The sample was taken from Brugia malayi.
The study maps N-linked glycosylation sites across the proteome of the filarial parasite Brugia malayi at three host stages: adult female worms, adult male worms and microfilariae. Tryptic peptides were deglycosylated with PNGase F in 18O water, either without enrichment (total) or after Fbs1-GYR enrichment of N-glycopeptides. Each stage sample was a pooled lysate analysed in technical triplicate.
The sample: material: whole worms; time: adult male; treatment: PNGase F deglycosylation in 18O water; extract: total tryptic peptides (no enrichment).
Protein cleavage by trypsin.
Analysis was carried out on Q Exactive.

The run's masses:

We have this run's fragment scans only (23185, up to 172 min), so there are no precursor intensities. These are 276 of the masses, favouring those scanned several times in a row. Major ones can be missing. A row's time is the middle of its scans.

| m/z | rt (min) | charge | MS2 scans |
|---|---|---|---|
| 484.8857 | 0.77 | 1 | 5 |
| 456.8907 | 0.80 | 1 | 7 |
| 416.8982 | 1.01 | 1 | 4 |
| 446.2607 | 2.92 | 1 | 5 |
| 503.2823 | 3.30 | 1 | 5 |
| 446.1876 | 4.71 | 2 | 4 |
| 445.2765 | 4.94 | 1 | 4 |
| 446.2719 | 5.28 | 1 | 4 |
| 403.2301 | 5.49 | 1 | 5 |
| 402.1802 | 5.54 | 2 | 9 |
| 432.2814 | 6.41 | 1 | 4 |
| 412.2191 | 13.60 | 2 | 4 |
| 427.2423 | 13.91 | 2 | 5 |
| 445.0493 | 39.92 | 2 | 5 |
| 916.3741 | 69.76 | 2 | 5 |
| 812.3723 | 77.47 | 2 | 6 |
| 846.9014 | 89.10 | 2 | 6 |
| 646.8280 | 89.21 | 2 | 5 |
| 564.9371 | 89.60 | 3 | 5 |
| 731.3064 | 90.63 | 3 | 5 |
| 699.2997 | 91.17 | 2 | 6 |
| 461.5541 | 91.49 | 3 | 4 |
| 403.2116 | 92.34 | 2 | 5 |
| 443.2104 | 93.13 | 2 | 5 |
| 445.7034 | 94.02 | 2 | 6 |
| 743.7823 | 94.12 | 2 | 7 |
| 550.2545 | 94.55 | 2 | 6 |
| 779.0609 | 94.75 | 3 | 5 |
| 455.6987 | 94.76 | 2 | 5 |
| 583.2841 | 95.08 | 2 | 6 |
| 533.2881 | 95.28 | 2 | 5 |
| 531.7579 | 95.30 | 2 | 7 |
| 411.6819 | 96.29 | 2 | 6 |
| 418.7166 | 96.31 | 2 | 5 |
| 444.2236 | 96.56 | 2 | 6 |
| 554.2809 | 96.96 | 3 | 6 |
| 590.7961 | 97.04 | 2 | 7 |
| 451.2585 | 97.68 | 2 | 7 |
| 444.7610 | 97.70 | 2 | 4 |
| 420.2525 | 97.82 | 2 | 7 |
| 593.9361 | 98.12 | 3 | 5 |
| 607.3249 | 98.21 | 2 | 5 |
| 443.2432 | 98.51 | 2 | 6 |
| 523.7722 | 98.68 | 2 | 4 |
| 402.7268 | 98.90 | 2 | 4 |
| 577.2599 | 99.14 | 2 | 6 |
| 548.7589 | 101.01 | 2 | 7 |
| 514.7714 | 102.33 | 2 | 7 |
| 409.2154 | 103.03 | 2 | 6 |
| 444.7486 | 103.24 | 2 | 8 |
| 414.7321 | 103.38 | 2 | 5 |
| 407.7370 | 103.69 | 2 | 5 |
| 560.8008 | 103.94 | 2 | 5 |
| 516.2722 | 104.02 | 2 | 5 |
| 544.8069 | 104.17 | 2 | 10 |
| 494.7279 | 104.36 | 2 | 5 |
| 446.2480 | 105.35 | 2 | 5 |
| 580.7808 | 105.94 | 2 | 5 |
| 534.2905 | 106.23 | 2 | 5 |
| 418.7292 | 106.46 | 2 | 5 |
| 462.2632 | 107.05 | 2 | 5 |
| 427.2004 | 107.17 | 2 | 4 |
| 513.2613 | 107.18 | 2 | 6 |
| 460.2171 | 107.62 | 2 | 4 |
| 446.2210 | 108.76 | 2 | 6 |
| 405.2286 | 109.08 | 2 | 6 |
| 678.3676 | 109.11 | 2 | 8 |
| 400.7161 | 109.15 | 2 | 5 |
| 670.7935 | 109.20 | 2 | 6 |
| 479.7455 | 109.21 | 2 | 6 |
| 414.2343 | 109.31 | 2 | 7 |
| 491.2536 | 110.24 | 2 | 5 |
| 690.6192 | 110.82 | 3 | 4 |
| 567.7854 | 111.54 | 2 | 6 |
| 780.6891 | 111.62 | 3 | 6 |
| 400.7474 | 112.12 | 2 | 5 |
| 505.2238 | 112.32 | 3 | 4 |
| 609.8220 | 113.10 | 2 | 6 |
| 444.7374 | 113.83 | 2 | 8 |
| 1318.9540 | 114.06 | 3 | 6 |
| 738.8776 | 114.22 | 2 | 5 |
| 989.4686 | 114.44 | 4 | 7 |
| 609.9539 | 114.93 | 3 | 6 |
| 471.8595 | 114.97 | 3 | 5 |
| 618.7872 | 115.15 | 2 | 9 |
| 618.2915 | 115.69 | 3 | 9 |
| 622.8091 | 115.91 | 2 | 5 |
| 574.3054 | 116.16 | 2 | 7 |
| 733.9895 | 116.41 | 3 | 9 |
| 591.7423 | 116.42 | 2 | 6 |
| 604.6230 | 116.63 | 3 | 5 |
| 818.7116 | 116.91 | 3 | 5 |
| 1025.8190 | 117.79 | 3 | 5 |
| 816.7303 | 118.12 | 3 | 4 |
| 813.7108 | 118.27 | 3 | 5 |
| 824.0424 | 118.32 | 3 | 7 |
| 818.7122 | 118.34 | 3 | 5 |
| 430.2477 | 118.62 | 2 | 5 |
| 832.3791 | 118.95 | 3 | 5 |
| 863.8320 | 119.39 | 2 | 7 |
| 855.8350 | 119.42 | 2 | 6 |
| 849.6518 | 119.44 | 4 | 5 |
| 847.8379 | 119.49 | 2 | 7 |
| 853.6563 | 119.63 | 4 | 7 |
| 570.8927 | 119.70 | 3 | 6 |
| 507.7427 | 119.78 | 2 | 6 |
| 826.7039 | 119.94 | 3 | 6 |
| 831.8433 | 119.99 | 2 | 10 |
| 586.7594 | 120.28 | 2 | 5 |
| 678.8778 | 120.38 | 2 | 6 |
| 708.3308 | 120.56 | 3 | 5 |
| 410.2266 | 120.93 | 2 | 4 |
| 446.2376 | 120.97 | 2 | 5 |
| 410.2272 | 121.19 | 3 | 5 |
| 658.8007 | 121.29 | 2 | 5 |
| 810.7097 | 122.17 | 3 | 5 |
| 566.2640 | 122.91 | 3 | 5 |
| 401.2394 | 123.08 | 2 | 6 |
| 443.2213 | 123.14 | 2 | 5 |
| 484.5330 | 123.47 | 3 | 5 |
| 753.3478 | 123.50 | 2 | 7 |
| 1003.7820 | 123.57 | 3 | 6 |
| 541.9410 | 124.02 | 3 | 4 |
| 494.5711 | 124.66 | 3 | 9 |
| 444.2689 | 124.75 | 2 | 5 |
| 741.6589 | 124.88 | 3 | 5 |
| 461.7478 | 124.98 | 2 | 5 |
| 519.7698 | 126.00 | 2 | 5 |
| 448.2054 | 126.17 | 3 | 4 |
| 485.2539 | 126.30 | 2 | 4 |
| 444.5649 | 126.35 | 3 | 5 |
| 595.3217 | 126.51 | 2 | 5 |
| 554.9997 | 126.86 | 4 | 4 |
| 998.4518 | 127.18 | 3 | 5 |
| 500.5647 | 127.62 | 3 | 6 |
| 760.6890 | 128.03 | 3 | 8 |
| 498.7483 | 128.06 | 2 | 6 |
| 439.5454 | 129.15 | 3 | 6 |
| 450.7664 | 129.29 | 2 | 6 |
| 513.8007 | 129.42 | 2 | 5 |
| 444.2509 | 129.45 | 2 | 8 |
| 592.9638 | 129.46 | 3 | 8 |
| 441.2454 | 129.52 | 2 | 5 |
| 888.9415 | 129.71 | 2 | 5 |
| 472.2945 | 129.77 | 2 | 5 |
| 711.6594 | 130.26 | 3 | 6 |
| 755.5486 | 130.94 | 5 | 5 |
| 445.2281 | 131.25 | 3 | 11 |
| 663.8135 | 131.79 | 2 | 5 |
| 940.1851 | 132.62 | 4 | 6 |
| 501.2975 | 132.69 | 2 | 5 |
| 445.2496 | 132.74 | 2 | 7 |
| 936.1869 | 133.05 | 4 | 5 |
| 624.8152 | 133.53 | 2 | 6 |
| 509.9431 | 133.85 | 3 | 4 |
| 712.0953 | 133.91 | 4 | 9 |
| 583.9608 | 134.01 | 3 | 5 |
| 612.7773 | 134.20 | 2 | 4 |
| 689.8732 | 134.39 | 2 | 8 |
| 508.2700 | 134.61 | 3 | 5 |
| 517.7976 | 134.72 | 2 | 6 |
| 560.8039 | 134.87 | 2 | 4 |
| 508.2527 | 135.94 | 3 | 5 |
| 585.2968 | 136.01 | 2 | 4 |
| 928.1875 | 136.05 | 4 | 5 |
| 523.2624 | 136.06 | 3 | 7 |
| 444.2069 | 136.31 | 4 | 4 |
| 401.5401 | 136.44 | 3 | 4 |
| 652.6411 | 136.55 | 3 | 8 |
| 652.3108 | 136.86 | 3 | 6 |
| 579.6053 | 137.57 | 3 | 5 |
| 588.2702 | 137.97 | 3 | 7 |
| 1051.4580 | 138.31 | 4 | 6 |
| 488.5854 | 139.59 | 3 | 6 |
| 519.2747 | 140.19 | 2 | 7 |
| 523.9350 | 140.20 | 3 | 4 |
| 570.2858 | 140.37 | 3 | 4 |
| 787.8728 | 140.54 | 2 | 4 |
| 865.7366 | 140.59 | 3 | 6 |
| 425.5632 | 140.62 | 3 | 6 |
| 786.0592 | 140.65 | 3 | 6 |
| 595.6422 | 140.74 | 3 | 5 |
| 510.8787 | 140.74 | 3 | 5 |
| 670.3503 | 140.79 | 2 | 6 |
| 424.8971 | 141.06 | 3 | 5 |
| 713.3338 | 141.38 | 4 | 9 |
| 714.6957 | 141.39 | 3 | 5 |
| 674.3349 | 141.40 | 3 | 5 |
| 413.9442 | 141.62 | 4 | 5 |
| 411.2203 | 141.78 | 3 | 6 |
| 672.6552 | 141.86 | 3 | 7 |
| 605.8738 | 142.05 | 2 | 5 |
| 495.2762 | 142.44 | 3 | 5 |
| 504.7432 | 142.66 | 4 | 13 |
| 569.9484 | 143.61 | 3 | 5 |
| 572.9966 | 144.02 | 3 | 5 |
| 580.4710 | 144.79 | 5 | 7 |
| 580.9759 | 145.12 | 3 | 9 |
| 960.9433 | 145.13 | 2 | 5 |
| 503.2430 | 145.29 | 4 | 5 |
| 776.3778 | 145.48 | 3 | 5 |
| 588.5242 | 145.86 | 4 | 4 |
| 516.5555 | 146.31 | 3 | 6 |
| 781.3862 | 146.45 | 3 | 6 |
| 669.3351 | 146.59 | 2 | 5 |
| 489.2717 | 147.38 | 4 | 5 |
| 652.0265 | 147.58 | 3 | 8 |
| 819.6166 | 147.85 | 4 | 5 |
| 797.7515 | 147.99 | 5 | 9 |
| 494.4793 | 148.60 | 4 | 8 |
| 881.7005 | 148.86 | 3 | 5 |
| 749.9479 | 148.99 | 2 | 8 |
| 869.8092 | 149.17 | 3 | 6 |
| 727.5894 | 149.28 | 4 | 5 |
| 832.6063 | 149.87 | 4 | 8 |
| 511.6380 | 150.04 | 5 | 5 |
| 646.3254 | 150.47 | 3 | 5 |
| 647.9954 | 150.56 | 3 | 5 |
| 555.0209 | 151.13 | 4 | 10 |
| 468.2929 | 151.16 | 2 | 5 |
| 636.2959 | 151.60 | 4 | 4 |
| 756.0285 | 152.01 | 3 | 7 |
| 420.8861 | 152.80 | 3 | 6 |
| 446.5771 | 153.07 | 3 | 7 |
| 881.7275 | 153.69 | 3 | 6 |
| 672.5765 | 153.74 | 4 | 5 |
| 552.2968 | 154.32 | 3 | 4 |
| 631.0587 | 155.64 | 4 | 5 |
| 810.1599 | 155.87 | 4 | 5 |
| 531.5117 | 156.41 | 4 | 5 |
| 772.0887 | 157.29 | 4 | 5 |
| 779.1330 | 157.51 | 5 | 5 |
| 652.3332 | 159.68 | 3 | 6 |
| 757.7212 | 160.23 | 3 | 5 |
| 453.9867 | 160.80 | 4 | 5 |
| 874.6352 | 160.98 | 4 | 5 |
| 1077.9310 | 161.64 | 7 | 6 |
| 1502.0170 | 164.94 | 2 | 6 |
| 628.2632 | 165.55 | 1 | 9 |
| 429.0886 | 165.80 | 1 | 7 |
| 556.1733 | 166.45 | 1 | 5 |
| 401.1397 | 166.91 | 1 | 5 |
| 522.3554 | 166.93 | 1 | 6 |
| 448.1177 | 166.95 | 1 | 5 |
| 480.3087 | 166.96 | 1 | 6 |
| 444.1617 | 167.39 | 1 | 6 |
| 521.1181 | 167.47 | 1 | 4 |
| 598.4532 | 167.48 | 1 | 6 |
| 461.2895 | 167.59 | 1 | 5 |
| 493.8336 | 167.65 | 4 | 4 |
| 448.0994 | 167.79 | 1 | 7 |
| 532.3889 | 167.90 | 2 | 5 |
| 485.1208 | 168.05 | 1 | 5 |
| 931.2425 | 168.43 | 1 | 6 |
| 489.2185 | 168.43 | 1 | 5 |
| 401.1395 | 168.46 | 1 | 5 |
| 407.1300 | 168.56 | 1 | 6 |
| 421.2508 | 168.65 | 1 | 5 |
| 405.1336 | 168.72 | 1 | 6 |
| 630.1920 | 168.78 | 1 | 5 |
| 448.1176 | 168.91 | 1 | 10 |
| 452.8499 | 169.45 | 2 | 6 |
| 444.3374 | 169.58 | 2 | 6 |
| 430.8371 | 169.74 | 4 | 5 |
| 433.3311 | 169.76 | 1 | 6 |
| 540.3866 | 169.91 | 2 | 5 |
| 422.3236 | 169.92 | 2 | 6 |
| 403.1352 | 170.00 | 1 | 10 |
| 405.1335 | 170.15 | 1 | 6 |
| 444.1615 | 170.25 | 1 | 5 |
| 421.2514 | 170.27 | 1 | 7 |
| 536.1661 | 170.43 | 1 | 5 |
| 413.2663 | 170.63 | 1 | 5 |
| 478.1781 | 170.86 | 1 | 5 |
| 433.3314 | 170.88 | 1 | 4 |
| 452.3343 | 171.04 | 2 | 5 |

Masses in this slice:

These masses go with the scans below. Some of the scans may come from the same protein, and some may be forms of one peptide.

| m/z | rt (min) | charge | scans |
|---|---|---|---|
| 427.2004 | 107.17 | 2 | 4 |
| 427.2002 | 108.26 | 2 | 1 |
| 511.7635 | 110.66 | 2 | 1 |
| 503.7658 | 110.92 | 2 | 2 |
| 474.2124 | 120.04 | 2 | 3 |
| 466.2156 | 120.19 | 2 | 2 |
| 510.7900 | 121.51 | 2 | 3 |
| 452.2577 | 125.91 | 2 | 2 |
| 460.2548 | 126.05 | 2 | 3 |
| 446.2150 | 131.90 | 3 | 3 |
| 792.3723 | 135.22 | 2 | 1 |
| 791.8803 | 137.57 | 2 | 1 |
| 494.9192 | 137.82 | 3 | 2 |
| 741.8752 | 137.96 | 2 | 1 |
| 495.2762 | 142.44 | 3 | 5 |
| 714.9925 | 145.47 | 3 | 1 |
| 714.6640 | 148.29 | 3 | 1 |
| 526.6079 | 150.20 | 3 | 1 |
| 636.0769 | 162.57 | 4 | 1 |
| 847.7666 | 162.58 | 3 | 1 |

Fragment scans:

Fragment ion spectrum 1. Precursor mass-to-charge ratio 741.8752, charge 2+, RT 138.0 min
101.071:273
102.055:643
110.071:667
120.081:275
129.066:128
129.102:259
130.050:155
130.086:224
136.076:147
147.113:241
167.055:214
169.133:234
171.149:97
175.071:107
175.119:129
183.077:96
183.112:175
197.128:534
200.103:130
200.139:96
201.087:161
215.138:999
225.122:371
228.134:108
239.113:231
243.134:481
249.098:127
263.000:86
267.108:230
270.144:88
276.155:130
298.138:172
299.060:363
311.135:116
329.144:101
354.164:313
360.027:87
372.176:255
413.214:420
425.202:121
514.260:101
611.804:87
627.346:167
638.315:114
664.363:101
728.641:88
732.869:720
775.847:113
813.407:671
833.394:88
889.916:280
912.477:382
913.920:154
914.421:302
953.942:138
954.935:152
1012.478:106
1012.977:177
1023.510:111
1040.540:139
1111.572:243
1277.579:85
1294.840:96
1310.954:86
Best match: ELEAQVADLTHEK
How sure: confident
What each peak is: 101.071: Q immonium; 102.055: a1; 110.071: H immonium; 129.102: y1-H2O; 130.086: y1-NH3; 147.113: y1; 183.077: int. EA-H2O; 200.103: int. AQ; 200.139: int. QV-CO; 201.087: int. EA; 215.138: a2; 225.122: b2-H2O; 228.134: int. QV; 239.113: int. TH; 243.134: b2; 249.098: int. HE-H2O; 267.108: int. HE; 276.155: y2; 311.135: int. EAQ-H2O; 329.144: int. EAQ; 354.164: b3-H2O; 372.176: b3; 413.214: y3; 425.202: b4-H2O; 514.260: y4; 611.804: y11-H2O^2+; 627.346: y5; 732.869: parent-H2O^2+; 813.407: y7; 912.477: y8; 1023.510: y9-NH3; 1040.540: y9; 1111.572: y10

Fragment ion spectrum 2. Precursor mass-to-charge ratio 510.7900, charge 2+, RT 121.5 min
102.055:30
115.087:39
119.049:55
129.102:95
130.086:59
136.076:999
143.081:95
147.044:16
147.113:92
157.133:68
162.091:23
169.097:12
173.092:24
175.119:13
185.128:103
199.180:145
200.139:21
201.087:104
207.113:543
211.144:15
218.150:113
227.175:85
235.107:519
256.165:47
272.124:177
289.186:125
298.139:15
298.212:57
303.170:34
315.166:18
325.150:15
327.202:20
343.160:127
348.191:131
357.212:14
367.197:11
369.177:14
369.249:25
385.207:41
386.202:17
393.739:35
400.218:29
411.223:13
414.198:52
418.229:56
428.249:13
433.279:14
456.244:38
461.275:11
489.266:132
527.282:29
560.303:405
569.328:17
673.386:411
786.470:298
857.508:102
Best match: YAIIAAEAAK
How sure: confident
What each peak is: 102.055: E immonium; 115.087: int. AA-CO; 129.102: y1-H2O; 130.086: y1-NH3; 136.076: Y immonium; 143.081: int. AA; 147.113: y1; 157.133: int. AI-CO; 173.092: int. AE-CO; 185.128: int. AI; 199.180: int. II-CO; 200.139: y2-H2O; 201.087: int. AE; 207.113: a2; 218.150: y2; 227.175: int. II; 235.107: b2; 256.165: int. IAA; 272.124: int. AAE; 289.186: y3; 298.212: int. AII; 343.160: int. AAEA; 348.191: b3; 369.249: int. AIIA; 385.207: int. IAAE; 393.739: y8^2+; 400.218: y4-H2O; 418.229: y4; 433.279: a4; 461.275: b4; 489.266: y5; 560.303: y6; 673.386: y7; 786.470: y8; 857.508: y9

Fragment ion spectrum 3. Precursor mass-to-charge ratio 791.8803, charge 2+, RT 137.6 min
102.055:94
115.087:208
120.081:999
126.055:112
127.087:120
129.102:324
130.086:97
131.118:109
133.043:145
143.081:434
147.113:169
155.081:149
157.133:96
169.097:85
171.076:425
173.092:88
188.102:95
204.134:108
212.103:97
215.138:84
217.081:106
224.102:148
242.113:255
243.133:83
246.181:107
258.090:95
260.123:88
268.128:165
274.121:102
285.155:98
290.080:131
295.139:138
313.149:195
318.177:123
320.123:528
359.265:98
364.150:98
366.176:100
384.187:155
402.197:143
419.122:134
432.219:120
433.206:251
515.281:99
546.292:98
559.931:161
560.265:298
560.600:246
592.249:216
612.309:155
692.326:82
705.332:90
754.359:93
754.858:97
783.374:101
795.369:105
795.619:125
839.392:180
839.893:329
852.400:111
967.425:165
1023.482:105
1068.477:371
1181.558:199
Best match: AASTAITDFLC[+57.0215]NNGK
How sure: confident
What each peak is: 115.087: a2; 120.081: F immonium; 129.102: y1-H2O; 130.086: y1-NH3; 133.043: C(cam) immonium; 143.081: b2; 147.113: y1; 204.134: y2; 212.103: b3-H2O; 242.113: int. AST-H2O; 260.123: int. AST; 313.149: b4-H2O; 318.177: y3; 364.150: int. TDF; 384.187: b5-H2O; 402.197: b5; 432.219: y4; 515.281: b6; 592.249: y5; 705.332: y6; 852.400: y7; 967.425: y8; 1068.477: y9; 1181.558: y10

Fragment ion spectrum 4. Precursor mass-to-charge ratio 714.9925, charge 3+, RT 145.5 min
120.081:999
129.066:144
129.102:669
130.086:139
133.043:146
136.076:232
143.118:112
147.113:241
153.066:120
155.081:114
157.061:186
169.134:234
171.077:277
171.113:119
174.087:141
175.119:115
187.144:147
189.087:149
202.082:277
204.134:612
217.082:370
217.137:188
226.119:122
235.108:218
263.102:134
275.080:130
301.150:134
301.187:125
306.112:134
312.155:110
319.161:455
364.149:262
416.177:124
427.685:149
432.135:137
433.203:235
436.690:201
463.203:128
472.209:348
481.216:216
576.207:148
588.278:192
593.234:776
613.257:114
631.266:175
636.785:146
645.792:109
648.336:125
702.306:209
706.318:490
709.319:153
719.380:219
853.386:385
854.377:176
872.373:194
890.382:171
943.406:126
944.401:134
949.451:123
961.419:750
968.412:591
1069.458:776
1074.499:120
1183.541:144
Best match: NSDDKAASTAITDFLC[+57.0215]NN[+0.9840]GK
How sure: confident
What each peak is: 120.081: F immonium; 129.102: y1-H2O; 130.086: y1-NH3; 133.043: C(cam) immonium; 147.113: y1; 171.077: int. ST-H2O; 174.087: a2; 189.087: int. ST; 202.082: b2; 204.134: y2; 217.082: int. TD; 235.108: int. DF-CO; 263.102: int. DF; 275.080: int. C[+57.0215]N; 301.150: y3-H2O; 319.161: y3; 364.149: int. TDF; 416.177: y4-NH3; 432.135: b4; 433.203: y4; 436.690: b9-H2O^2+; 472.209: b10-H2O^2+; 481.216: b10^2+; 576.207: y5-NH3; 588.278: b12^2+; 593.234: y5; 613.257: b6-H2O; 631.266: b6; 636.785: b13-H2O^2+; 645.792: b13^2+; 702.306: b7; 706.318: y6; 709.319: parent-NH3^3+; 853.386: y7; 872.373: b9-H2O; 890.382: b9; 943.406: b10-H2O; 944.401: b10-NH3; 961.419: b10; 968.412: y8; 1069.458: y9; 1074.499: b11

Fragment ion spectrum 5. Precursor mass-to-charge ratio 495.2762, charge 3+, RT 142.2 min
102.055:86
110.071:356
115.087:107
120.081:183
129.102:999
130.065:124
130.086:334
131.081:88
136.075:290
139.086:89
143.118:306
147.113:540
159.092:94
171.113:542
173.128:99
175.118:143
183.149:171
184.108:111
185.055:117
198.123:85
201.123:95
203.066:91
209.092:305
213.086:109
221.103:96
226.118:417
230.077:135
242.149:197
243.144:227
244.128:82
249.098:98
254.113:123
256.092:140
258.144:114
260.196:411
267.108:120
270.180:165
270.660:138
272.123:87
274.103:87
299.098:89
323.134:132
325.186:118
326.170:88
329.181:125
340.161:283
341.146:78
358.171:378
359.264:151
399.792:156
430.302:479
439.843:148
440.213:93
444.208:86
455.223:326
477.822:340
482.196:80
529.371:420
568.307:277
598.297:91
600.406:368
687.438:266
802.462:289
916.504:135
Best match: NKDPLNDSAVAVLK
How sure: confident
What each peak is: 129.102: y1-H2O; 130.086: y1-NH3; 143.118: int. AV-CO; 147.113: y1; 171.113: int. AV; 185.055: int. DS-H2O; 203.066: int. DS; 213.086: int. DP; 226.118: b2-NH3; 230.077: int. ND; 242.149: int. AVA; 243.144: b2; 244.128: int. KD; 256.092: int. DSA-H2O; 258.144: int. SAV; 260.196: y2; 270.180: int. VAV; 274.103: int. DSA; 325.186: int. PLN; 326.170: int. DPL; 329.181: int. SAVA; 340.161: b3-H2O; 341.146: b3-NH3; 358.171: b3; 359.264: y3; 430.302: y4; 440.213: int. DPLN; 455.223: b4; 529.371: y5; 568.307: b5; 600.406: y6; 687.438: y7; 802.462: y8; 916.504: y9

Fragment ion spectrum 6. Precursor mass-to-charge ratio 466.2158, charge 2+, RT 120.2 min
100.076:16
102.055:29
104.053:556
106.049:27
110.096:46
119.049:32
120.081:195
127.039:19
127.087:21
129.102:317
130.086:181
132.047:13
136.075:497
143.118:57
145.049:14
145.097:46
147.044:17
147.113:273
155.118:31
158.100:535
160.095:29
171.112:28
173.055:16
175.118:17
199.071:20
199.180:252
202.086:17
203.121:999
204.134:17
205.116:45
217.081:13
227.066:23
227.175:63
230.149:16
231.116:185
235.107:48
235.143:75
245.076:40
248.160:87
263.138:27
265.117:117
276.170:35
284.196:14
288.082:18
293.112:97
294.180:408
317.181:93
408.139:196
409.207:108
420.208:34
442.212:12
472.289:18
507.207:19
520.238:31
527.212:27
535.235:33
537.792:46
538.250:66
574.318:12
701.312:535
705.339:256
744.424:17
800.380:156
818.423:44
Best match: MVYEDFK
How sure: confident
What each peak is: 102.055: E immonium; 104.053: M immonium; 120.081: F immonium; 129.102: y1-H2O; 130.086: y1-NH3; 136.075: Y immonium; 147.113: y1; 203.121: a2; 217.081: int. ED-CO; 227.066: int. ED-H2O; 231.116: b2; 235.143: int. VY-CO; 245.076: int. ED; 263.138: int. VY; 265.117: int. YE-CO; 276.170: y2-H2O; 293.112: int. YE; 294.180: y2; 408.139: int. YED; 409.207: y3; 507.207: int. VYED; 520.238: y4-H2O; 538.250: y4; 701.312: y5; 800.380: y6
Probable second peptide in the scan: IIGLDGDTK, charge 2, m/z 466.26; its peaks: 227.175: b2; 248.160: y2; 284.196: b3; 420.208: y4; 535.235: y5; 705.339: y7; 818.423: y8

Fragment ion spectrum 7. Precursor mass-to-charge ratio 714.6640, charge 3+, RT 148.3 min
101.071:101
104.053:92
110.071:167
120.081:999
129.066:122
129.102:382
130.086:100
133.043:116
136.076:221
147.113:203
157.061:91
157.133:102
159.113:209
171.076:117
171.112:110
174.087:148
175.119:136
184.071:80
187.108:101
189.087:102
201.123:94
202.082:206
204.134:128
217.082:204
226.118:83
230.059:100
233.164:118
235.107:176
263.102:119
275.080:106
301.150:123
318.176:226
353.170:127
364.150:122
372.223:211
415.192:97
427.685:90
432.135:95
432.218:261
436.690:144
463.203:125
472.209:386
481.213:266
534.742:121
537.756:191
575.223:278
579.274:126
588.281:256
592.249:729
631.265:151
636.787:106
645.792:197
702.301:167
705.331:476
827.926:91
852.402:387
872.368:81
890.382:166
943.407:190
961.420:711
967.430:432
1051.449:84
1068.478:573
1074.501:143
Against scan 4, the neutral mass is about 0.99 Da lighter. The peaks in common include scan 4's b9, b10, b10^2+, b11, b12^2+, b13^2+, y1 and y2. Moved by the same mass: scan 4's y3 to 318.176, y4 to 432.218, y5 to 592.249, y6 to 705.331, y7 to 852.402.
Best match: NSDDKAASTAITDFLC[+57.0215]NNGK
How sure: confident
What each peak is: 120.081: F immonium; 129.102: y1-H2O; 130.086: y1-NH3; 133.043: C(cam) immonium; 147.113: y1; 171.076: int. ST-H2O; 174.087: a2; 184.071: b2-H2O; 187.108: y2-NH3; 189.087: int. ST; 202.082: b2; 204.134: y2; 217.082: int. TD; 235.107: int. DF-CO; 263.102: int. DF; 275.080: int. C[+57.0215]N; 301.150: y3-NH3; 318.176: y3; 353.170: y6^2+; 364.150: int. TDF; 415.192: y4-NH3; 432.135: b4; 432.218: y4; 436.690: b9-H2O^2+; 472.209: b10-H2O^2+; 481.213: b10^2+; 534.742: y9^2+; 537.756: b11^2+; 575.223: y5-NH3; 579.274: b12-H2O^2+; 588.281: b12^2+; 592.249: y5; 631.265: b6; 636.787: b13-H2O^2+; 645.792: b13^2+; 702.301: b7; 705.331: y6; 852.402: y7; 872.368: b9-H2O; 890.382: b9; 943.407: b10-H2O; 961.420: b10; 967.430: y8; 1051.449: y9-NH3; 1068.478: y9; 1074.501: b11

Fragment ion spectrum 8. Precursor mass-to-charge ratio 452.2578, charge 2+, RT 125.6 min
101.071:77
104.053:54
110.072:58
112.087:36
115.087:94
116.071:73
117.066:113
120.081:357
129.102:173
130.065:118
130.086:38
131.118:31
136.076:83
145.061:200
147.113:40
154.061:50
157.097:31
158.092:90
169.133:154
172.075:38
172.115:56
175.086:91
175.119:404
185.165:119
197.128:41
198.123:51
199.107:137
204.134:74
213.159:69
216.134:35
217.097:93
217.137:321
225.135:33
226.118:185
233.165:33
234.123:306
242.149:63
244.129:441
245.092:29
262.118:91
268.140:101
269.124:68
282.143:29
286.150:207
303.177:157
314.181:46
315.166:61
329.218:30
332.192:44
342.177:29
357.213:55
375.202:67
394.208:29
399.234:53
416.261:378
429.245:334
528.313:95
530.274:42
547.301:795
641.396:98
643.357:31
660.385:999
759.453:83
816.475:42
Best match: SGVLMIQR
How sure: confident
What each peak is: 101.071: Q immonium; 104.053: M immonium; 112.087: R-NH3 immonium; 117.066: a2; 129.102: int. GV-CO; 145.061: b2; 157.097: int. GV; 158.092: y1-NH3; 175.119: y1; 185.165: int. VL-CO; 213.159: int. VL; 216.134: a3; 226.118: b3-H2O; 242.149: int. IQ; 244.129: b3; 286.150: y2-NH3; 303.177: y2; 329.218: a4; 357.213: b4; 399.234: y3-NH3; 416.261: y3; 530.274: y4-NH3; 547.301: y4; 643.357: y5-NH3; 660.385: y5; 759.453: y6; 816.475: y7

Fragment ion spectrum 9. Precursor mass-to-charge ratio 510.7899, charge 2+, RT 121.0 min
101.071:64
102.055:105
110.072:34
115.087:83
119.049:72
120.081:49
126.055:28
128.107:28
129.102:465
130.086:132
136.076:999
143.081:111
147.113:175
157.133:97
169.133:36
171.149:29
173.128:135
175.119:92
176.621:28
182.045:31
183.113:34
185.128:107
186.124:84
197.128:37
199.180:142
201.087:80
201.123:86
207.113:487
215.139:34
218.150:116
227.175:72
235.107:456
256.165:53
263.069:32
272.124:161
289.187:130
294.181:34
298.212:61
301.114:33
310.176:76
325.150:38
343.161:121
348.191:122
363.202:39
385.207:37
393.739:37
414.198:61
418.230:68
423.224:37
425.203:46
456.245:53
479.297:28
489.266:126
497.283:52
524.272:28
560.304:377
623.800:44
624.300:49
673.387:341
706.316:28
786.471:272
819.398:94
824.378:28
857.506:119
The same precursor as scan 2. The peaks in common include scan 2's y3, y4, y5, y6, y7, y8, y8^2+ and y9.
Best match: YAIIAAEAAK
How sure: confident
What each peak is: 102.055: E immonium; 115.087: int. AA-CO; 129.102: y1-H2O; 130.086: y1-NH3; 136.076: Y immonium; 143.081: int. AA; 147.113: y1; 157.133: int. AI-CO; 185.128: int. AI; 199.180: int. II-CO; 201.087: int. AE; 201.123: y2-NH3; 207.113: a2; 218.150: y2; 227.175: int. II; 235.107: b2; 256.165: int. IAA; 272.124: int. AAE; 289.187: y3; 298.212: int. AII; 343.161: int. AAEA; 348.191: b3; 385.207: int. IAAE; 393.739: y8^2+; 418.230: y4; 489.266: y5; 560.304: y6; 673.387: y7; 786.471: y8; 857.506: y9

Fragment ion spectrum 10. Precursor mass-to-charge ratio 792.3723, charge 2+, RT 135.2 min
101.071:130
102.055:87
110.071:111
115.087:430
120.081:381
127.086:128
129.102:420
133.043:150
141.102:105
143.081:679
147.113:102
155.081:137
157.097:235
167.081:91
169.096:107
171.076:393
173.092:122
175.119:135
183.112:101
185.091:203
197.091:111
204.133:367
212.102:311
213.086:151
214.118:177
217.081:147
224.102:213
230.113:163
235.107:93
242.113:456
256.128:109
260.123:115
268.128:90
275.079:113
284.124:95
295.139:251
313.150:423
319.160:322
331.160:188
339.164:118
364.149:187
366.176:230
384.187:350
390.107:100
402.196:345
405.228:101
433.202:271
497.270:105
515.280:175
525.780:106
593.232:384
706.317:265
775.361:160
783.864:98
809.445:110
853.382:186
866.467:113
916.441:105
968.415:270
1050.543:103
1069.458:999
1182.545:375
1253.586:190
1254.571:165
Relative to scan 3, this peptide measures about 0.98 Da heavier. Recurring here: scan 3's b2, b5, b6, y1 and y2. Shifted by that mass: scan 3's y3 to 319.160, y4 to 433.202, y5 to 593.232, y6 to 706.317, y7 to 853.382.
Best match: AASTAITDFLC[+57.0215]NN[+0.9840]GK
How sure: confident
What each peak is: 115.087: a2; 120.081: F immonium; 129.102: y1-H2O; 133.043: C(cam) immonium; 143.081: b2; 147.113: y1; 155.081: int. TA-H2O; 173.092: int. TA; 204.133: y2; 212.102: b3-H2O; 217.081: int. TD; 230.113: b3; 242.113: int. AST-H2O; 260.123: int. AST; 275.079: int. C[+57.0215]N; 313.150: b4-H2O; 319.160: y3; 331.160: b4; 364.149: int. TDF; 384.187: b5-H2O; 390.107: int. C[+57.0215]NN[+0.9840]; 402.196: b5; 433.202: y4; 497.270: b6-H2O; 515.280: b6; 593.232: y5; 706.317: y6; 853.382: y7; 968.415: y8; 1069.458: y9; 1182.545: y10; 1253.586: y11

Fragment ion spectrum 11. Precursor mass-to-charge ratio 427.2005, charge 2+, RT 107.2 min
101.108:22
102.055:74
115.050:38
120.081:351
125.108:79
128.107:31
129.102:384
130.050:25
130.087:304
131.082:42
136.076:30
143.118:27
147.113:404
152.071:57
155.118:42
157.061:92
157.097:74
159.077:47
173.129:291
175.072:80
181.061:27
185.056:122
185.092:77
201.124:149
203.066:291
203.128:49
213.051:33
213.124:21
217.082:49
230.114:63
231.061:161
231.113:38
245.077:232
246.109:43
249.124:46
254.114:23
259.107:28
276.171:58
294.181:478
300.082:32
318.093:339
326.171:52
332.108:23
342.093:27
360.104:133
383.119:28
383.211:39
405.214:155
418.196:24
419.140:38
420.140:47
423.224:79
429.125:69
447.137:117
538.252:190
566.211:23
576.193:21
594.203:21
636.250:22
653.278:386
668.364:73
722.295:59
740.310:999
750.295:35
Best match: LSDDEFK
How sure: confident
What each peak is: 101.108: K immonium; 102.055: E immonium; 120.081: F immonium; 129.102: y1-H2O; 130.087: y1-NH3; 147.113: y1; 173.129: a2; 175.072: int. SD-CO; 185.056: int. SD-H2O; 201.124: b2; 203.066: int. SD; 217.082: int. DE-CO; 231.061: int. DD; 245.077: int. DE; 276.171: y2-H2O; 294.181: y2; 300.082: int. SDD-H2O; 318.093: int. SDD; 342.093: int. DDE-H2O; 360.104: int. DDE; 405.214: y3-H2O; 418.196: parent-H2O^2+; 423.224: y3; 447.137: int. SDDE; 538.252: y4; 636.250: y5-NH3; 653.278: y5; 722.295: y6-H2O; 740.310: y6

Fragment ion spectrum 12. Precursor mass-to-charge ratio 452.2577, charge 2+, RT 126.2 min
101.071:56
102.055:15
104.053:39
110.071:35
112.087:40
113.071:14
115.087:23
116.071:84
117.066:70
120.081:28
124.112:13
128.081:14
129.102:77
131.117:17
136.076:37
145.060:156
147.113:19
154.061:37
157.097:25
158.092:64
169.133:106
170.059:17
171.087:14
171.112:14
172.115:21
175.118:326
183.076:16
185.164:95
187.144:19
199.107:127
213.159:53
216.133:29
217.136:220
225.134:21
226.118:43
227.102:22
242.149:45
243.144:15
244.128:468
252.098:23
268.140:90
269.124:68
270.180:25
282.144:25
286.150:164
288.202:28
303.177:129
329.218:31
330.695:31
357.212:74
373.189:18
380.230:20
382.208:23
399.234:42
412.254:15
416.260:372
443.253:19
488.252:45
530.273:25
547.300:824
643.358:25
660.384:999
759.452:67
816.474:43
The same precursor as scan 8. The peaks in common include that scan's b4, y1, y2, y3, y4, y5, y6 and y7.
Best match: SGVLMIQR
How sure: confident
What each peak is: 101.071: Q immonium; 104.053: M immonium; 112.087: R-NH3 immonium; 117.066: a2; 129.102: int. GV-CO; 145.060: b2; 157.097: int. GV; 158.092: y1-NH3; 175.118: y1; 185.164: int. VL-CO; 213.159: int. VL; 216.133: a3; 226.118: b3-H2O; 242.149: int. IQ; 244.128: b3; 270.180: int. GVL; 286.150: y2-NH3; 303.177: y2; 329.218: a4; 330.695: y5^2+; 357.212: b4; 373.189: int. MIQ; 380.230: y6^2+; 399.234: y3-NH3; 416.260: y3; 443.253: parent-H2O^2+; 488.252: b5; 530.273: y4-NH3; 547.300: y4; 643.358: y5-NH3; 660.384: y5; 759.452: y6; 816.474: y7

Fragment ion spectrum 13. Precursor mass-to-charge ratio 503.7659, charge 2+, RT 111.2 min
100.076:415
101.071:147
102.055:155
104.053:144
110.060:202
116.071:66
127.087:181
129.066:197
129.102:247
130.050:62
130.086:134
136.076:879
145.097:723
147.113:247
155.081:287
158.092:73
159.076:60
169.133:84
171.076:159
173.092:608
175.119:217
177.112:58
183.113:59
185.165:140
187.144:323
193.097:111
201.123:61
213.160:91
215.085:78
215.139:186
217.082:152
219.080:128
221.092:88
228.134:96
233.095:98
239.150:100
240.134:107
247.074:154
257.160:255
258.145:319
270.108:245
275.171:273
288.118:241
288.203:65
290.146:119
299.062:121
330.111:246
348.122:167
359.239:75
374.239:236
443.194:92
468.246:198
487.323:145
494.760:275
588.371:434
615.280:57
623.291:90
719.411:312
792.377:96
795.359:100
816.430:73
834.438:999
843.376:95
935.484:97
Best match: ATDMTLVQK
How sure: confident
What each peak is: 101.071: Q immonium; 104.053: M immonium; 129.102: y1-H2O; 130.086: y1-NH3; 145.097: a2; 147.113: y1; 155.081: b2-H2O; 173.092: b2; 185.165: int. LV-CO; 187.144: int. TL-CO; 213.160: int. LV; 215.085: int. MT-H2O; 215.139: int. TL; 217.082: int. TD; 219.080: int. DM-CO; 228.134: int. VQ; 233.095: int. MT; 247.074: int. DM; 257.160: y2-H2O; 258.145: y2-NH3; 270.108: b3-H2O; 275.171: y2; 288.118: b3; 330.111: int. TDM-H2O; 348.122: int. TDM; 374.239: y3; 468.246: y8^2+; 487.323: y4; 494.760: parent-H2O^2+; 588.371: y5; 615.280: b6-H2O; 719.411: y6; 816.430: y7-H2O; 834.438: y7; 935.484: y8

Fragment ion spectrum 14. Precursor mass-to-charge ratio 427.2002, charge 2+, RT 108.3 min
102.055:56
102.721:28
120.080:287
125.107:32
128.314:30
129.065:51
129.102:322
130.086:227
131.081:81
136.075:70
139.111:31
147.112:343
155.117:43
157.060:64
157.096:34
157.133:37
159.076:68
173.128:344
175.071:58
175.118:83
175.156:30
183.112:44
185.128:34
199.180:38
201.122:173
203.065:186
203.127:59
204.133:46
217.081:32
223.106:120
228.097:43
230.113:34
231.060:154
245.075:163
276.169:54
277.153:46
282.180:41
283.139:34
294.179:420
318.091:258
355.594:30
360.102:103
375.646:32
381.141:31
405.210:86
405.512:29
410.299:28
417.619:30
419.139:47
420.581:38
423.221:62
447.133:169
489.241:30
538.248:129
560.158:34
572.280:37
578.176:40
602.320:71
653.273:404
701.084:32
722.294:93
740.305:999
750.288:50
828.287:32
Same precursor as scan 11. Recurring here: that scan's b2, y1, y2, y3, y4, y5 and y6.
Best match: LSDDEFK
How sure: confident
What each peak is: 102.055: E immonium; 120.080: F immonium; 129.102: y1-H2O; 130.086: y1-NH3; 147.112: y1; 173.128: a2; 175.071: int. SD-CO; 183.112: b2-H2O; 201.122: b2; 203.065: int. SD; 217.081: int. DE-CO; 231.060: int. DD; 245.075: int. DE; 276.169: y2-H2O; 277.153: y2-NH3; 294.179: y2; 318.091: int. SDD; 360.102: int. DDE; 405.210: y3-H2O; 423.221: y3; 447.133: int. SDDE; 538.248: y4; 653.273: y5; 722.294: y6-H2O; 740.305: y6

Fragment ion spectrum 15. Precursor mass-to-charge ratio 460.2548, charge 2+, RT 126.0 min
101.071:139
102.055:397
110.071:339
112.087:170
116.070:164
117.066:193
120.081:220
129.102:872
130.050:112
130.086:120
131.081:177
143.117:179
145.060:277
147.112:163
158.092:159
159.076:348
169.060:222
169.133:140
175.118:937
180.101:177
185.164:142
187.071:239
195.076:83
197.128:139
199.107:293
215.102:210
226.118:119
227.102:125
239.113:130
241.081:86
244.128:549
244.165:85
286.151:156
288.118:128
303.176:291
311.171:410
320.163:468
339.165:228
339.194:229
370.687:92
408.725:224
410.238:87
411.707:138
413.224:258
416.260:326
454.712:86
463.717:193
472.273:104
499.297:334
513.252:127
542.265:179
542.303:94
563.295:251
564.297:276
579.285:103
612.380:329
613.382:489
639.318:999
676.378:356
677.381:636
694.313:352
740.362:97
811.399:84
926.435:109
Compared with scan 8, the neutral mass is about 15.99 Da heavier. Recurring here: that scan's b2, b3, y1, y2 and y3. Moved by the same mass: that scan's y4 to 563.295, y5 to 676.378.
Best match: SGVLM[+15.9949]IQR
How sure: confident
What each peak is: 101.071: Q immonium; 112.087: R-NH3 immonium; 117.066: a2; 145.060: b2; 158.092: y1-NH3; 175.118: y1; 226.118: b3-H2O; 244.128: b3; 286.151: y2-NH3; 303.176: y2; 416.260: y3; 499.297: y4-CH4SO; 563.295: y4; 612.380: y5-CH4SO; 676.378: y5
Probable second peptide in the scan: EGGLVDATPETHR, charge 3, m/z 461.23; its peaks: 187.071: b2; 413.224: y3; 542.265: y4; 639.318: y5; 740.362: y6; 811.399: y7; 926.435: y8

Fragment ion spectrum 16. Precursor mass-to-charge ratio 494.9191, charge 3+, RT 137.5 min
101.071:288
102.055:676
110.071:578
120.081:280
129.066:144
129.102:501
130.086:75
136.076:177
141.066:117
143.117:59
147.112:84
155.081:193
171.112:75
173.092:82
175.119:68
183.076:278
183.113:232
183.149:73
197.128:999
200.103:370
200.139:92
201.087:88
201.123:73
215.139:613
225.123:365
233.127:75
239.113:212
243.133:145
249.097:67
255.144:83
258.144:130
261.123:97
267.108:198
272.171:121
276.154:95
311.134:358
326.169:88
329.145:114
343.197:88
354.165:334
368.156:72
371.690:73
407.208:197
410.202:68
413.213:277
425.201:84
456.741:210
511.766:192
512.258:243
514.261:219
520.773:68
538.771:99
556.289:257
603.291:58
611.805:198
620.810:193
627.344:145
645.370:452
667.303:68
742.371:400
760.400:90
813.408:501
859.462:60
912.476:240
Same neutral mass as scan 1, at another charge and at about the same time. Recurring here: that scan's b2, y1, y2, y3, y4, y5, y7 and y8.
Best match: ELEAQVADLTHEK
How sure: confident
What each peak is: 101.071: Q immonium; 102.055: a1; 110.071: H immonium; 129.102: y1-H2O; 130.086: y1-NH3; 143.117: int. VA-CO; 147.112: y1; 171.112: int. VA; 173.092: int. EA-CO; 183.076: int. EA-H2O; 200.103: int. AQ; 201.087: int. EA; 215.139: a2; 225.123: b2-H2O; 239.113: int. TH; 243.133: b2; 249.097: int. HE-H2O; 258.144: y2-H2O; 267.108: int. HE; 276.154: y2; 311.134: int. EAQ-H2O; 329.145: int. EAQ; 354.165: b3-H2O; 368.156: int. THE; 371.690: y6^2+; 407.208: y7^2+; 413.213: y3; 425.201: b4-H2O; 456.741: y8^2+; 511.766: y9-H2O^2+; 512.258: y9-NH3^2+; 514.261: y4; 520.773: y9^2+; 556.289: y10^2+; 611.805: y11-H2O^2+; 620.810: y11^2+; 627.344: y5; 742.371: y6; 813.408: y7; 912.476: y8

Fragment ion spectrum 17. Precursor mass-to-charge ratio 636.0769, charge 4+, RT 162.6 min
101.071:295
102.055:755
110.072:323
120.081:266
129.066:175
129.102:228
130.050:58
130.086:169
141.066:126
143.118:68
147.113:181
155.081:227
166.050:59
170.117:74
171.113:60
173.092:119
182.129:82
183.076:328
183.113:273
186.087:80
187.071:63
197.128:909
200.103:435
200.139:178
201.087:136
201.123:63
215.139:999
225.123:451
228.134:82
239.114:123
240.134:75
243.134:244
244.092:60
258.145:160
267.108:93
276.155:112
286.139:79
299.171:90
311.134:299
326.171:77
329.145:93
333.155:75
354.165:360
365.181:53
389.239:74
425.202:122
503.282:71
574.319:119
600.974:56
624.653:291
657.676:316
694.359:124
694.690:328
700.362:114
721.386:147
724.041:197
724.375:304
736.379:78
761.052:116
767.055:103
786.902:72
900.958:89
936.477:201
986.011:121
Against scan 1, the neutral mass is about 1058.54 Da heavier. The peaks in common include that scan's b2, y1 and y2.
Best match: ELEAQVADLTHEKDQLFANLEK
How sure: confident
What each peak is: 101.071: Q immonium; 102.055: a1; 110.072: H immonium; 120.081: F immonium; 129.102: y1-H2O; 130.086: y1-NH3; 143.118: int. VA-CO; 147.113: y1; 171.113: int. VA; 173.092: int. EA-CO; 183.076: int. EA-H2O; 186.087: int. AN; 187.071: int. AD; 200.103: int. AQ; 200.139: int. QV-CO; 201.087: int. EA; 215.139: a2; 225.123: b2-H2O; 228.134: int. QV; 239.114: int. TH; 243.134: b2; 244.092: int. DQ; 258.145: y2-H2O; 267.108: int. HE; 276.155: y2; 286.139: int. VAD; 299.171: int. AQV; 311.134: int. EAQ-H2O; 329.145: int. EAQ; 333.155: int. FAN; 354.165: b3-H2O; 389.239: y3; 425.202: b4-H2O; 503.282: y4; 574.319: y5; 600.974: y15^3+; 624.653: y16^3+; 657.676: y17^3+; 700.362: y18^3+; 721.386: y6; 724.041: y19^3+; 724.375: y19^3+ M+1; 736.379: y12^2+; 767.055: y20^3+; 786.902: y13^2+; 900.958: y15^2+; 936.477: y16^2+; 986.011: y17^2+

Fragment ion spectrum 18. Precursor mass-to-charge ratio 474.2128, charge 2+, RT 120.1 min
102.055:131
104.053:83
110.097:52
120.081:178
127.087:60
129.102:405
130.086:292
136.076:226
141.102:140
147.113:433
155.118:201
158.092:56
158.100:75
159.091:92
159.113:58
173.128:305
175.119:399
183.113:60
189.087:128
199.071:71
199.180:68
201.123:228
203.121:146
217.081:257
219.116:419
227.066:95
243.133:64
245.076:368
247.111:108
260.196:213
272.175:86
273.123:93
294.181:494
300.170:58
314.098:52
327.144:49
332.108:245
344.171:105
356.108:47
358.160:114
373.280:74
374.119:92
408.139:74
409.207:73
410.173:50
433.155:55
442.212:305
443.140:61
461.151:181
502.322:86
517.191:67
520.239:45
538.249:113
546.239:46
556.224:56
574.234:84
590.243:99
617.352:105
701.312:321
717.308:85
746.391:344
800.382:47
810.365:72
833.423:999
Relative to scan 6, this peptide measures about 15.99 Da heavier. Recurring here: that scan's y1, y2, y3, y4, y5 and y6. Shifted by that mass: scan 6's b2 to 247.111.
Best match: M[+15.9949]VYEDFK
How sure: confident
What each peak is: 102.055: E immonium; 104.053: M immonium; 120.081: F immonium; 129.102: y1-H2O; 130.086: y1-NH3; 136.076: Y immonium; 147.113: y1; 183.113: b2-CH4SO; 219.116: a2; 247.111: b2; 294.181: y2; 408.139: int. YED; 409.207: y3; 410.173: b3; 442.212: parent-CH4SO^2+; 520.239: y4-H2O; 538.249: y4; 590.243: b5-CH4SO; 701.312: y5; 800.382: y6
Probable second peptide in the scan: ISEDELLK, charge 2, m/z 473.76; its peaks: 201.123: b2; 260.196: y2; 373.280: y3; 502.322: y4; 574.234: b5; 617.352: y5; 746.391: y6; 833.423: y7

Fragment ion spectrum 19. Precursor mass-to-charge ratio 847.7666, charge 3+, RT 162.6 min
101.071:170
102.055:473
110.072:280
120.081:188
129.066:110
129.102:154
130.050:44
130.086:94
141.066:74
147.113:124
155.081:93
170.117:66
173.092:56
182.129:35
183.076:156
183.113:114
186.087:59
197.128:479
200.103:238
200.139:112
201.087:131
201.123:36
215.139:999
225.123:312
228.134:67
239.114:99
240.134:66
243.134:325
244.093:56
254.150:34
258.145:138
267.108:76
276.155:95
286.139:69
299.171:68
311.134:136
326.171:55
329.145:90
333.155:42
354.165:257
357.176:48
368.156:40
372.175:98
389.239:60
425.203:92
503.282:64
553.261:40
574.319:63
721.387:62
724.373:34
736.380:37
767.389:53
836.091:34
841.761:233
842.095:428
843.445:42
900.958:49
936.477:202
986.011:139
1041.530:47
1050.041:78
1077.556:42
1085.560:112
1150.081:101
The same neutral mass as scan 17, in a different charge state and at about the same time. The peaks in common include that scan's y3, y4, y5, y6, y12^2+, y15^2+, y16^2+ and y17^2+.
Best match: ELEAQVADLTHEKDQLFANLEK
How sure: confident
What each peak is: 101.071: Q immonium; 102.055: a1; 110.072: H immonium; 120.081: F immonium; 129.102: y1-H2O; 130.086: y1-NH3; 147.113: y1; 173.092: int. EA-CO; 183.076: int. EA-H2O; 186.087: int. AN; 200.103: int. AQ; 200.139: int. QV-CO; 201.087: int. EA; 215.139: a2; 225.123: b2-H2O; 228.134: int. QV; 239.114: int. TH; 243.134: b2; 244.093: int. DQ; 258.145: y2-H2O; 267.108: int. HE; 276.155: y2; 286.139: int. VAD; 299.171: int. AQV; 311.134: int. EAQ-H2O; 329.145: int. EAQ; 333.155: int. FAN; 354.165: b3-H2O; 357.176: int. DQL; 368.156: int. THE; 372.175: b3; 389.239: y3; 425.203: b4-H2O; 503.282: y4; 553.261: b5-H2O; 574.319: y5; 721.387: y6; 736.380: y12^2+; 841.761: parent-H2O^3+; 842.095: parent-NH3^3+; 843.445: y14^2+; 900.958: y15^2+; 936.477: y16^2+; 986.011: y17^2+; 1041.530: y18-NH3^2+; 1050.041: y18^2+; 1077.556: y9; 1085.560: y19^2+; 1150.081: y20^2+

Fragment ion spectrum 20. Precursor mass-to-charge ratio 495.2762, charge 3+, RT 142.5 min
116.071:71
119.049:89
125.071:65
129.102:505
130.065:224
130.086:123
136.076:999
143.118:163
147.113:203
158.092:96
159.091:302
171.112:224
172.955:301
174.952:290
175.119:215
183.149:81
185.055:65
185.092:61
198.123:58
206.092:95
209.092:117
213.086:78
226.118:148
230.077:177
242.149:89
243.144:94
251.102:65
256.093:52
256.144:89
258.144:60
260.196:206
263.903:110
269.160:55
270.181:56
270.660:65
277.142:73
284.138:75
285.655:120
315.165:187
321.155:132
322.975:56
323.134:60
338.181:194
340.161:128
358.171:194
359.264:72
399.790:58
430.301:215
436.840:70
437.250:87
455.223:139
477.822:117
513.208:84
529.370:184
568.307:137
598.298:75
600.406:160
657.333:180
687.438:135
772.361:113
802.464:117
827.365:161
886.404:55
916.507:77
The same precursor as scan 5 and at about the same time. The peaks in common include that scan's y2, y3, y4, y5, y6, y7, y8 and y9.
Best match: NKDPLNDSAVAVLK
How sure: confident
What each peak is: 129.102: y1-H2O; 130.086: y1-NH3; 147.113: y1; 226.118: b2-NH3; 242.149: int. AVA; 243.144: b2; 258.144: int. SAV; 260.196: y2; 270.181: int. VAV; 340.161: b3-H2O; 358.171: b3; 359.264: y3; 430.301: y4; 455.223: b4; 529.370: y5; 568.307: b5; 600.406: y6; 687.438: y7; 802.464: y8; 916.507: y9

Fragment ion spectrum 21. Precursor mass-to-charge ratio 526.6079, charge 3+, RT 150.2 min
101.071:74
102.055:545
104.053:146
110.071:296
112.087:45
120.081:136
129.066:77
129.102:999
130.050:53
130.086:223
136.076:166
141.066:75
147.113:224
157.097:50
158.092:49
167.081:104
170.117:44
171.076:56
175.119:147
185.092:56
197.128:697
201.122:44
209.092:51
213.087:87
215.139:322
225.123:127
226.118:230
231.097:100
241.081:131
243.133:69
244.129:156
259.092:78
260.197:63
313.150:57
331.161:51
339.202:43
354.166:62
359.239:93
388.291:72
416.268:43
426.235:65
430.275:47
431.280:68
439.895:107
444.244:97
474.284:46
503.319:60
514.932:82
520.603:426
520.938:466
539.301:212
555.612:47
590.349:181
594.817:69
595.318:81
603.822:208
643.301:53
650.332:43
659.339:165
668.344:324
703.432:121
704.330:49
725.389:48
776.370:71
Best match: ELEEMDKLSDKIK
How sure: confident
What each peak is: 102.055: a1; 104.053: M immonium; 129.102: y1-H2O; 130.086: y1-NH3; 147.113: y1; 201.122: int. LS; 215.139: a2; 225.123: b2-H2O; 231.097: int. EE-CO; 241.081: int. EE-H2O; 243.133: b2; 244.129: int. DK; 259.092: int. EE; 260.197: y2; 313.150: int. SDK-H2O; 331.161: int. SDK; 354.166: b3-H2O; 388.291: y3; 416.268: y7^2+; 444.244: int. DKLS; 503.319: y4; 520.603: parent-H2O^3+; 520.938: parent-H2O^3+ M+1; 539.301: y9^2+; 590.349: y5; 594.817: y10-H2O^2+; 595.318: y10-H2O^2+ M+1; 603.822: y10^2+; 659.339: y11-H2O^2+; 668.344: y11^2+; 703.432: y6

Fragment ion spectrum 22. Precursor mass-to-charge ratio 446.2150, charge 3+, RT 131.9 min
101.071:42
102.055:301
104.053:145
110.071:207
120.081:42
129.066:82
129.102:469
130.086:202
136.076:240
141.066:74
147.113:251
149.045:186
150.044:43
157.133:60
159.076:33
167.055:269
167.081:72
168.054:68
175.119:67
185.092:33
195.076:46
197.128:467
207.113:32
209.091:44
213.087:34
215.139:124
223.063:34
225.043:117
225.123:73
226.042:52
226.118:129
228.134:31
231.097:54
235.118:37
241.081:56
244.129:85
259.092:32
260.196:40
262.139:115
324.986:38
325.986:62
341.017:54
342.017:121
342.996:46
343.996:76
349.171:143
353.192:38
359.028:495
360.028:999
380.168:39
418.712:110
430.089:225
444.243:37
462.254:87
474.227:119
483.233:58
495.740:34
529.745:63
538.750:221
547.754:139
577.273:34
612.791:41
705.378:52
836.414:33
Relative to scan 21, the neutral mass is about 241.18 Da lighter. Recurring here: scan 21's y1. Moved by the same mass, divided by the ion's charge: that scan's y4 to 262.139 (y2 here), y5 to 349.171 (y3 here), y6 to 462.254 (y4 here), y9^2+ to 418.712 (y7^2+ here), y10^2+ to 483.233 (y8^2+ here).
Best match: ELEEMDKLSDK
How sure: confident
What each peak is: 102.055: a1; 104.053: M immonium; 129.102: y1-H2O; 130.086: y1-NH3; 147.113: y1; 215.139: a2; 225.123: b2-H2O; 244.129: y2-H2O; 262.139: y2; 349.171: y3; 353.192: y6^2+; 418.712: y7^2+; 444.243: y4-H2O; 462.254: y4; 474.227: y8-H2O^2+; 483.233: y8^2+; 538.750: y9-H2O^2+; 547.754: y9^2+; 705.378: y6; 836.414: y7

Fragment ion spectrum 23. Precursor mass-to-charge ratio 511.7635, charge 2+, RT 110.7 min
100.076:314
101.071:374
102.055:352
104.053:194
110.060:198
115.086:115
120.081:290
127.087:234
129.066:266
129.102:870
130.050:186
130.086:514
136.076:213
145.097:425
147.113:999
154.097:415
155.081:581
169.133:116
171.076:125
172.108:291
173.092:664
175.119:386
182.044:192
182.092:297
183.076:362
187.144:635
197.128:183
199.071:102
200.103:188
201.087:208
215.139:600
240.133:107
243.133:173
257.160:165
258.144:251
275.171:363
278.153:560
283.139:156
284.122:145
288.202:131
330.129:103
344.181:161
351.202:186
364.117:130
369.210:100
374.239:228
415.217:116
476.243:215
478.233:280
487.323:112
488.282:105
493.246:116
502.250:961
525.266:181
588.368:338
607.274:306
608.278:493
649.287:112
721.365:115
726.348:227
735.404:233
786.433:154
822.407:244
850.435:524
Relative to scan 13, this peptide measures about 16.00 Da heavier. Recurring here: scan 13's b2, y1, y2, y3, y4 and y5. Moved by the same mass, divided by the ion's charge: scan 13's y6 to 735.404, y7 to 850.435, y8^2+ to 476.243.
Best match: ATDM[+15.9949]TLVQK
How sure: confident
What each peak is: 101.071: Q immonium; 104.053: M immonium; 129.102: y1-H2O; 130.086: y1-NH3; 145.097: a2; 147.113: y1; 155.081: b2-H2O; 173.092: b2; 257.160: y2-H2O; 258.144: y2-NH3; 275.171: y2; 364.117: int. TDM[+15.9949]; 374.239: y3; 476.243: y8^2+; 487.323: y4; 588.368: y5; 649.287: b6; 735.404: y6; 786.433: y7-CH4SO; 850.435: y7

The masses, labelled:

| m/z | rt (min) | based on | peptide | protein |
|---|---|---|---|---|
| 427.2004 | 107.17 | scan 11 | LSDDEFK | Bma-myo-3 |
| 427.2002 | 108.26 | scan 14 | LSDDEFK | Bma-myo-3 |
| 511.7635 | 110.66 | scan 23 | ATDM[+15.9949]TLVQK | Bma-myo-3 |
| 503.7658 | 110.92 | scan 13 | ATDMTLVQK | Bma-myo-3 |
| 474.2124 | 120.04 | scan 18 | M[+15.9949]VYEDFK | Bma-myo-3 |
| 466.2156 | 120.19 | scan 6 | MVYEDFK | Bma-myo-3 |
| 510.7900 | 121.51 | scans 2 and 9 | YAIIAAEAAK | Bma-myo-3 |
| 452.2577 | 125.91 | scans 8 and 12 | SGVLMIQR | Bma-myo-3 |
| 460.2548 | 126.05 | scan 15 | SGVLM[+15.9949]IQR | Bma-myo-3 |
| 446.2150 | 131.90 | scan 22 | ELEEMDKLSDK | Bma-myo-3 |
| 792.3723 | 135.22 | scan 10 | AASTAITDFLC[+57.0215]NN[+0.9840]GK | Bma-myo-3 |
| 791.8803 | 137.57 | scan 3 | AASTAITDFLC[+57.0215]NNGK | Bma-myo-3 |
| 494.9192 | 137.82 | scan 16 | ELEAQVADLTHEK | Bma-myo-3 |
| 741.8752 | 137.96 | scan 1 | ELEAQVADLTHEK | Bma-myo-3 |
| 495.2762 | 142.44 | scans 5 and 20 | NKDPLNDSAVAVLK | Bma-myo-3 |
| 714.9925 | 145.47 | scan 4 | NSDDKAASTAITDFLC[+57.0215]NN[+0.9840]GK | Bma-myo-3 |
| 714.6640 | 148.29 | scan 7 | NSDDKAASTAITDFLC[+57.0215]NNGK | Bma-myo-3 |
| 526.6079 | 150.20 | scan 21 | ELEEMDKLSDKIK | Bma-myo-3 |
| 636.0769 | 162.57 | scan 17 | ELEAQVADLTHEKDQLFANLEK | Bma-myo-3 |
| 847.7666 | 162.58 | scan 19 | ELEAQVADLTHEKDQLFANLEK | Bma-myo-3 |

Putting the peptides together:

- Scans 1, 2, 3, 4, 5, 6, 7, 8, 9, 10, 11, 12, 13, 14, 15, 16, 17, 18, 19, 20, 21, 22 and 23: 12 peptides of BMA-MYO-3 (Bma-myo-3, A0A1P6BIP7). These scans cover residues 548-556, 603-616, 726-732, 735-771, 823-830, 859-871 and 886-907 of its 1965 residues.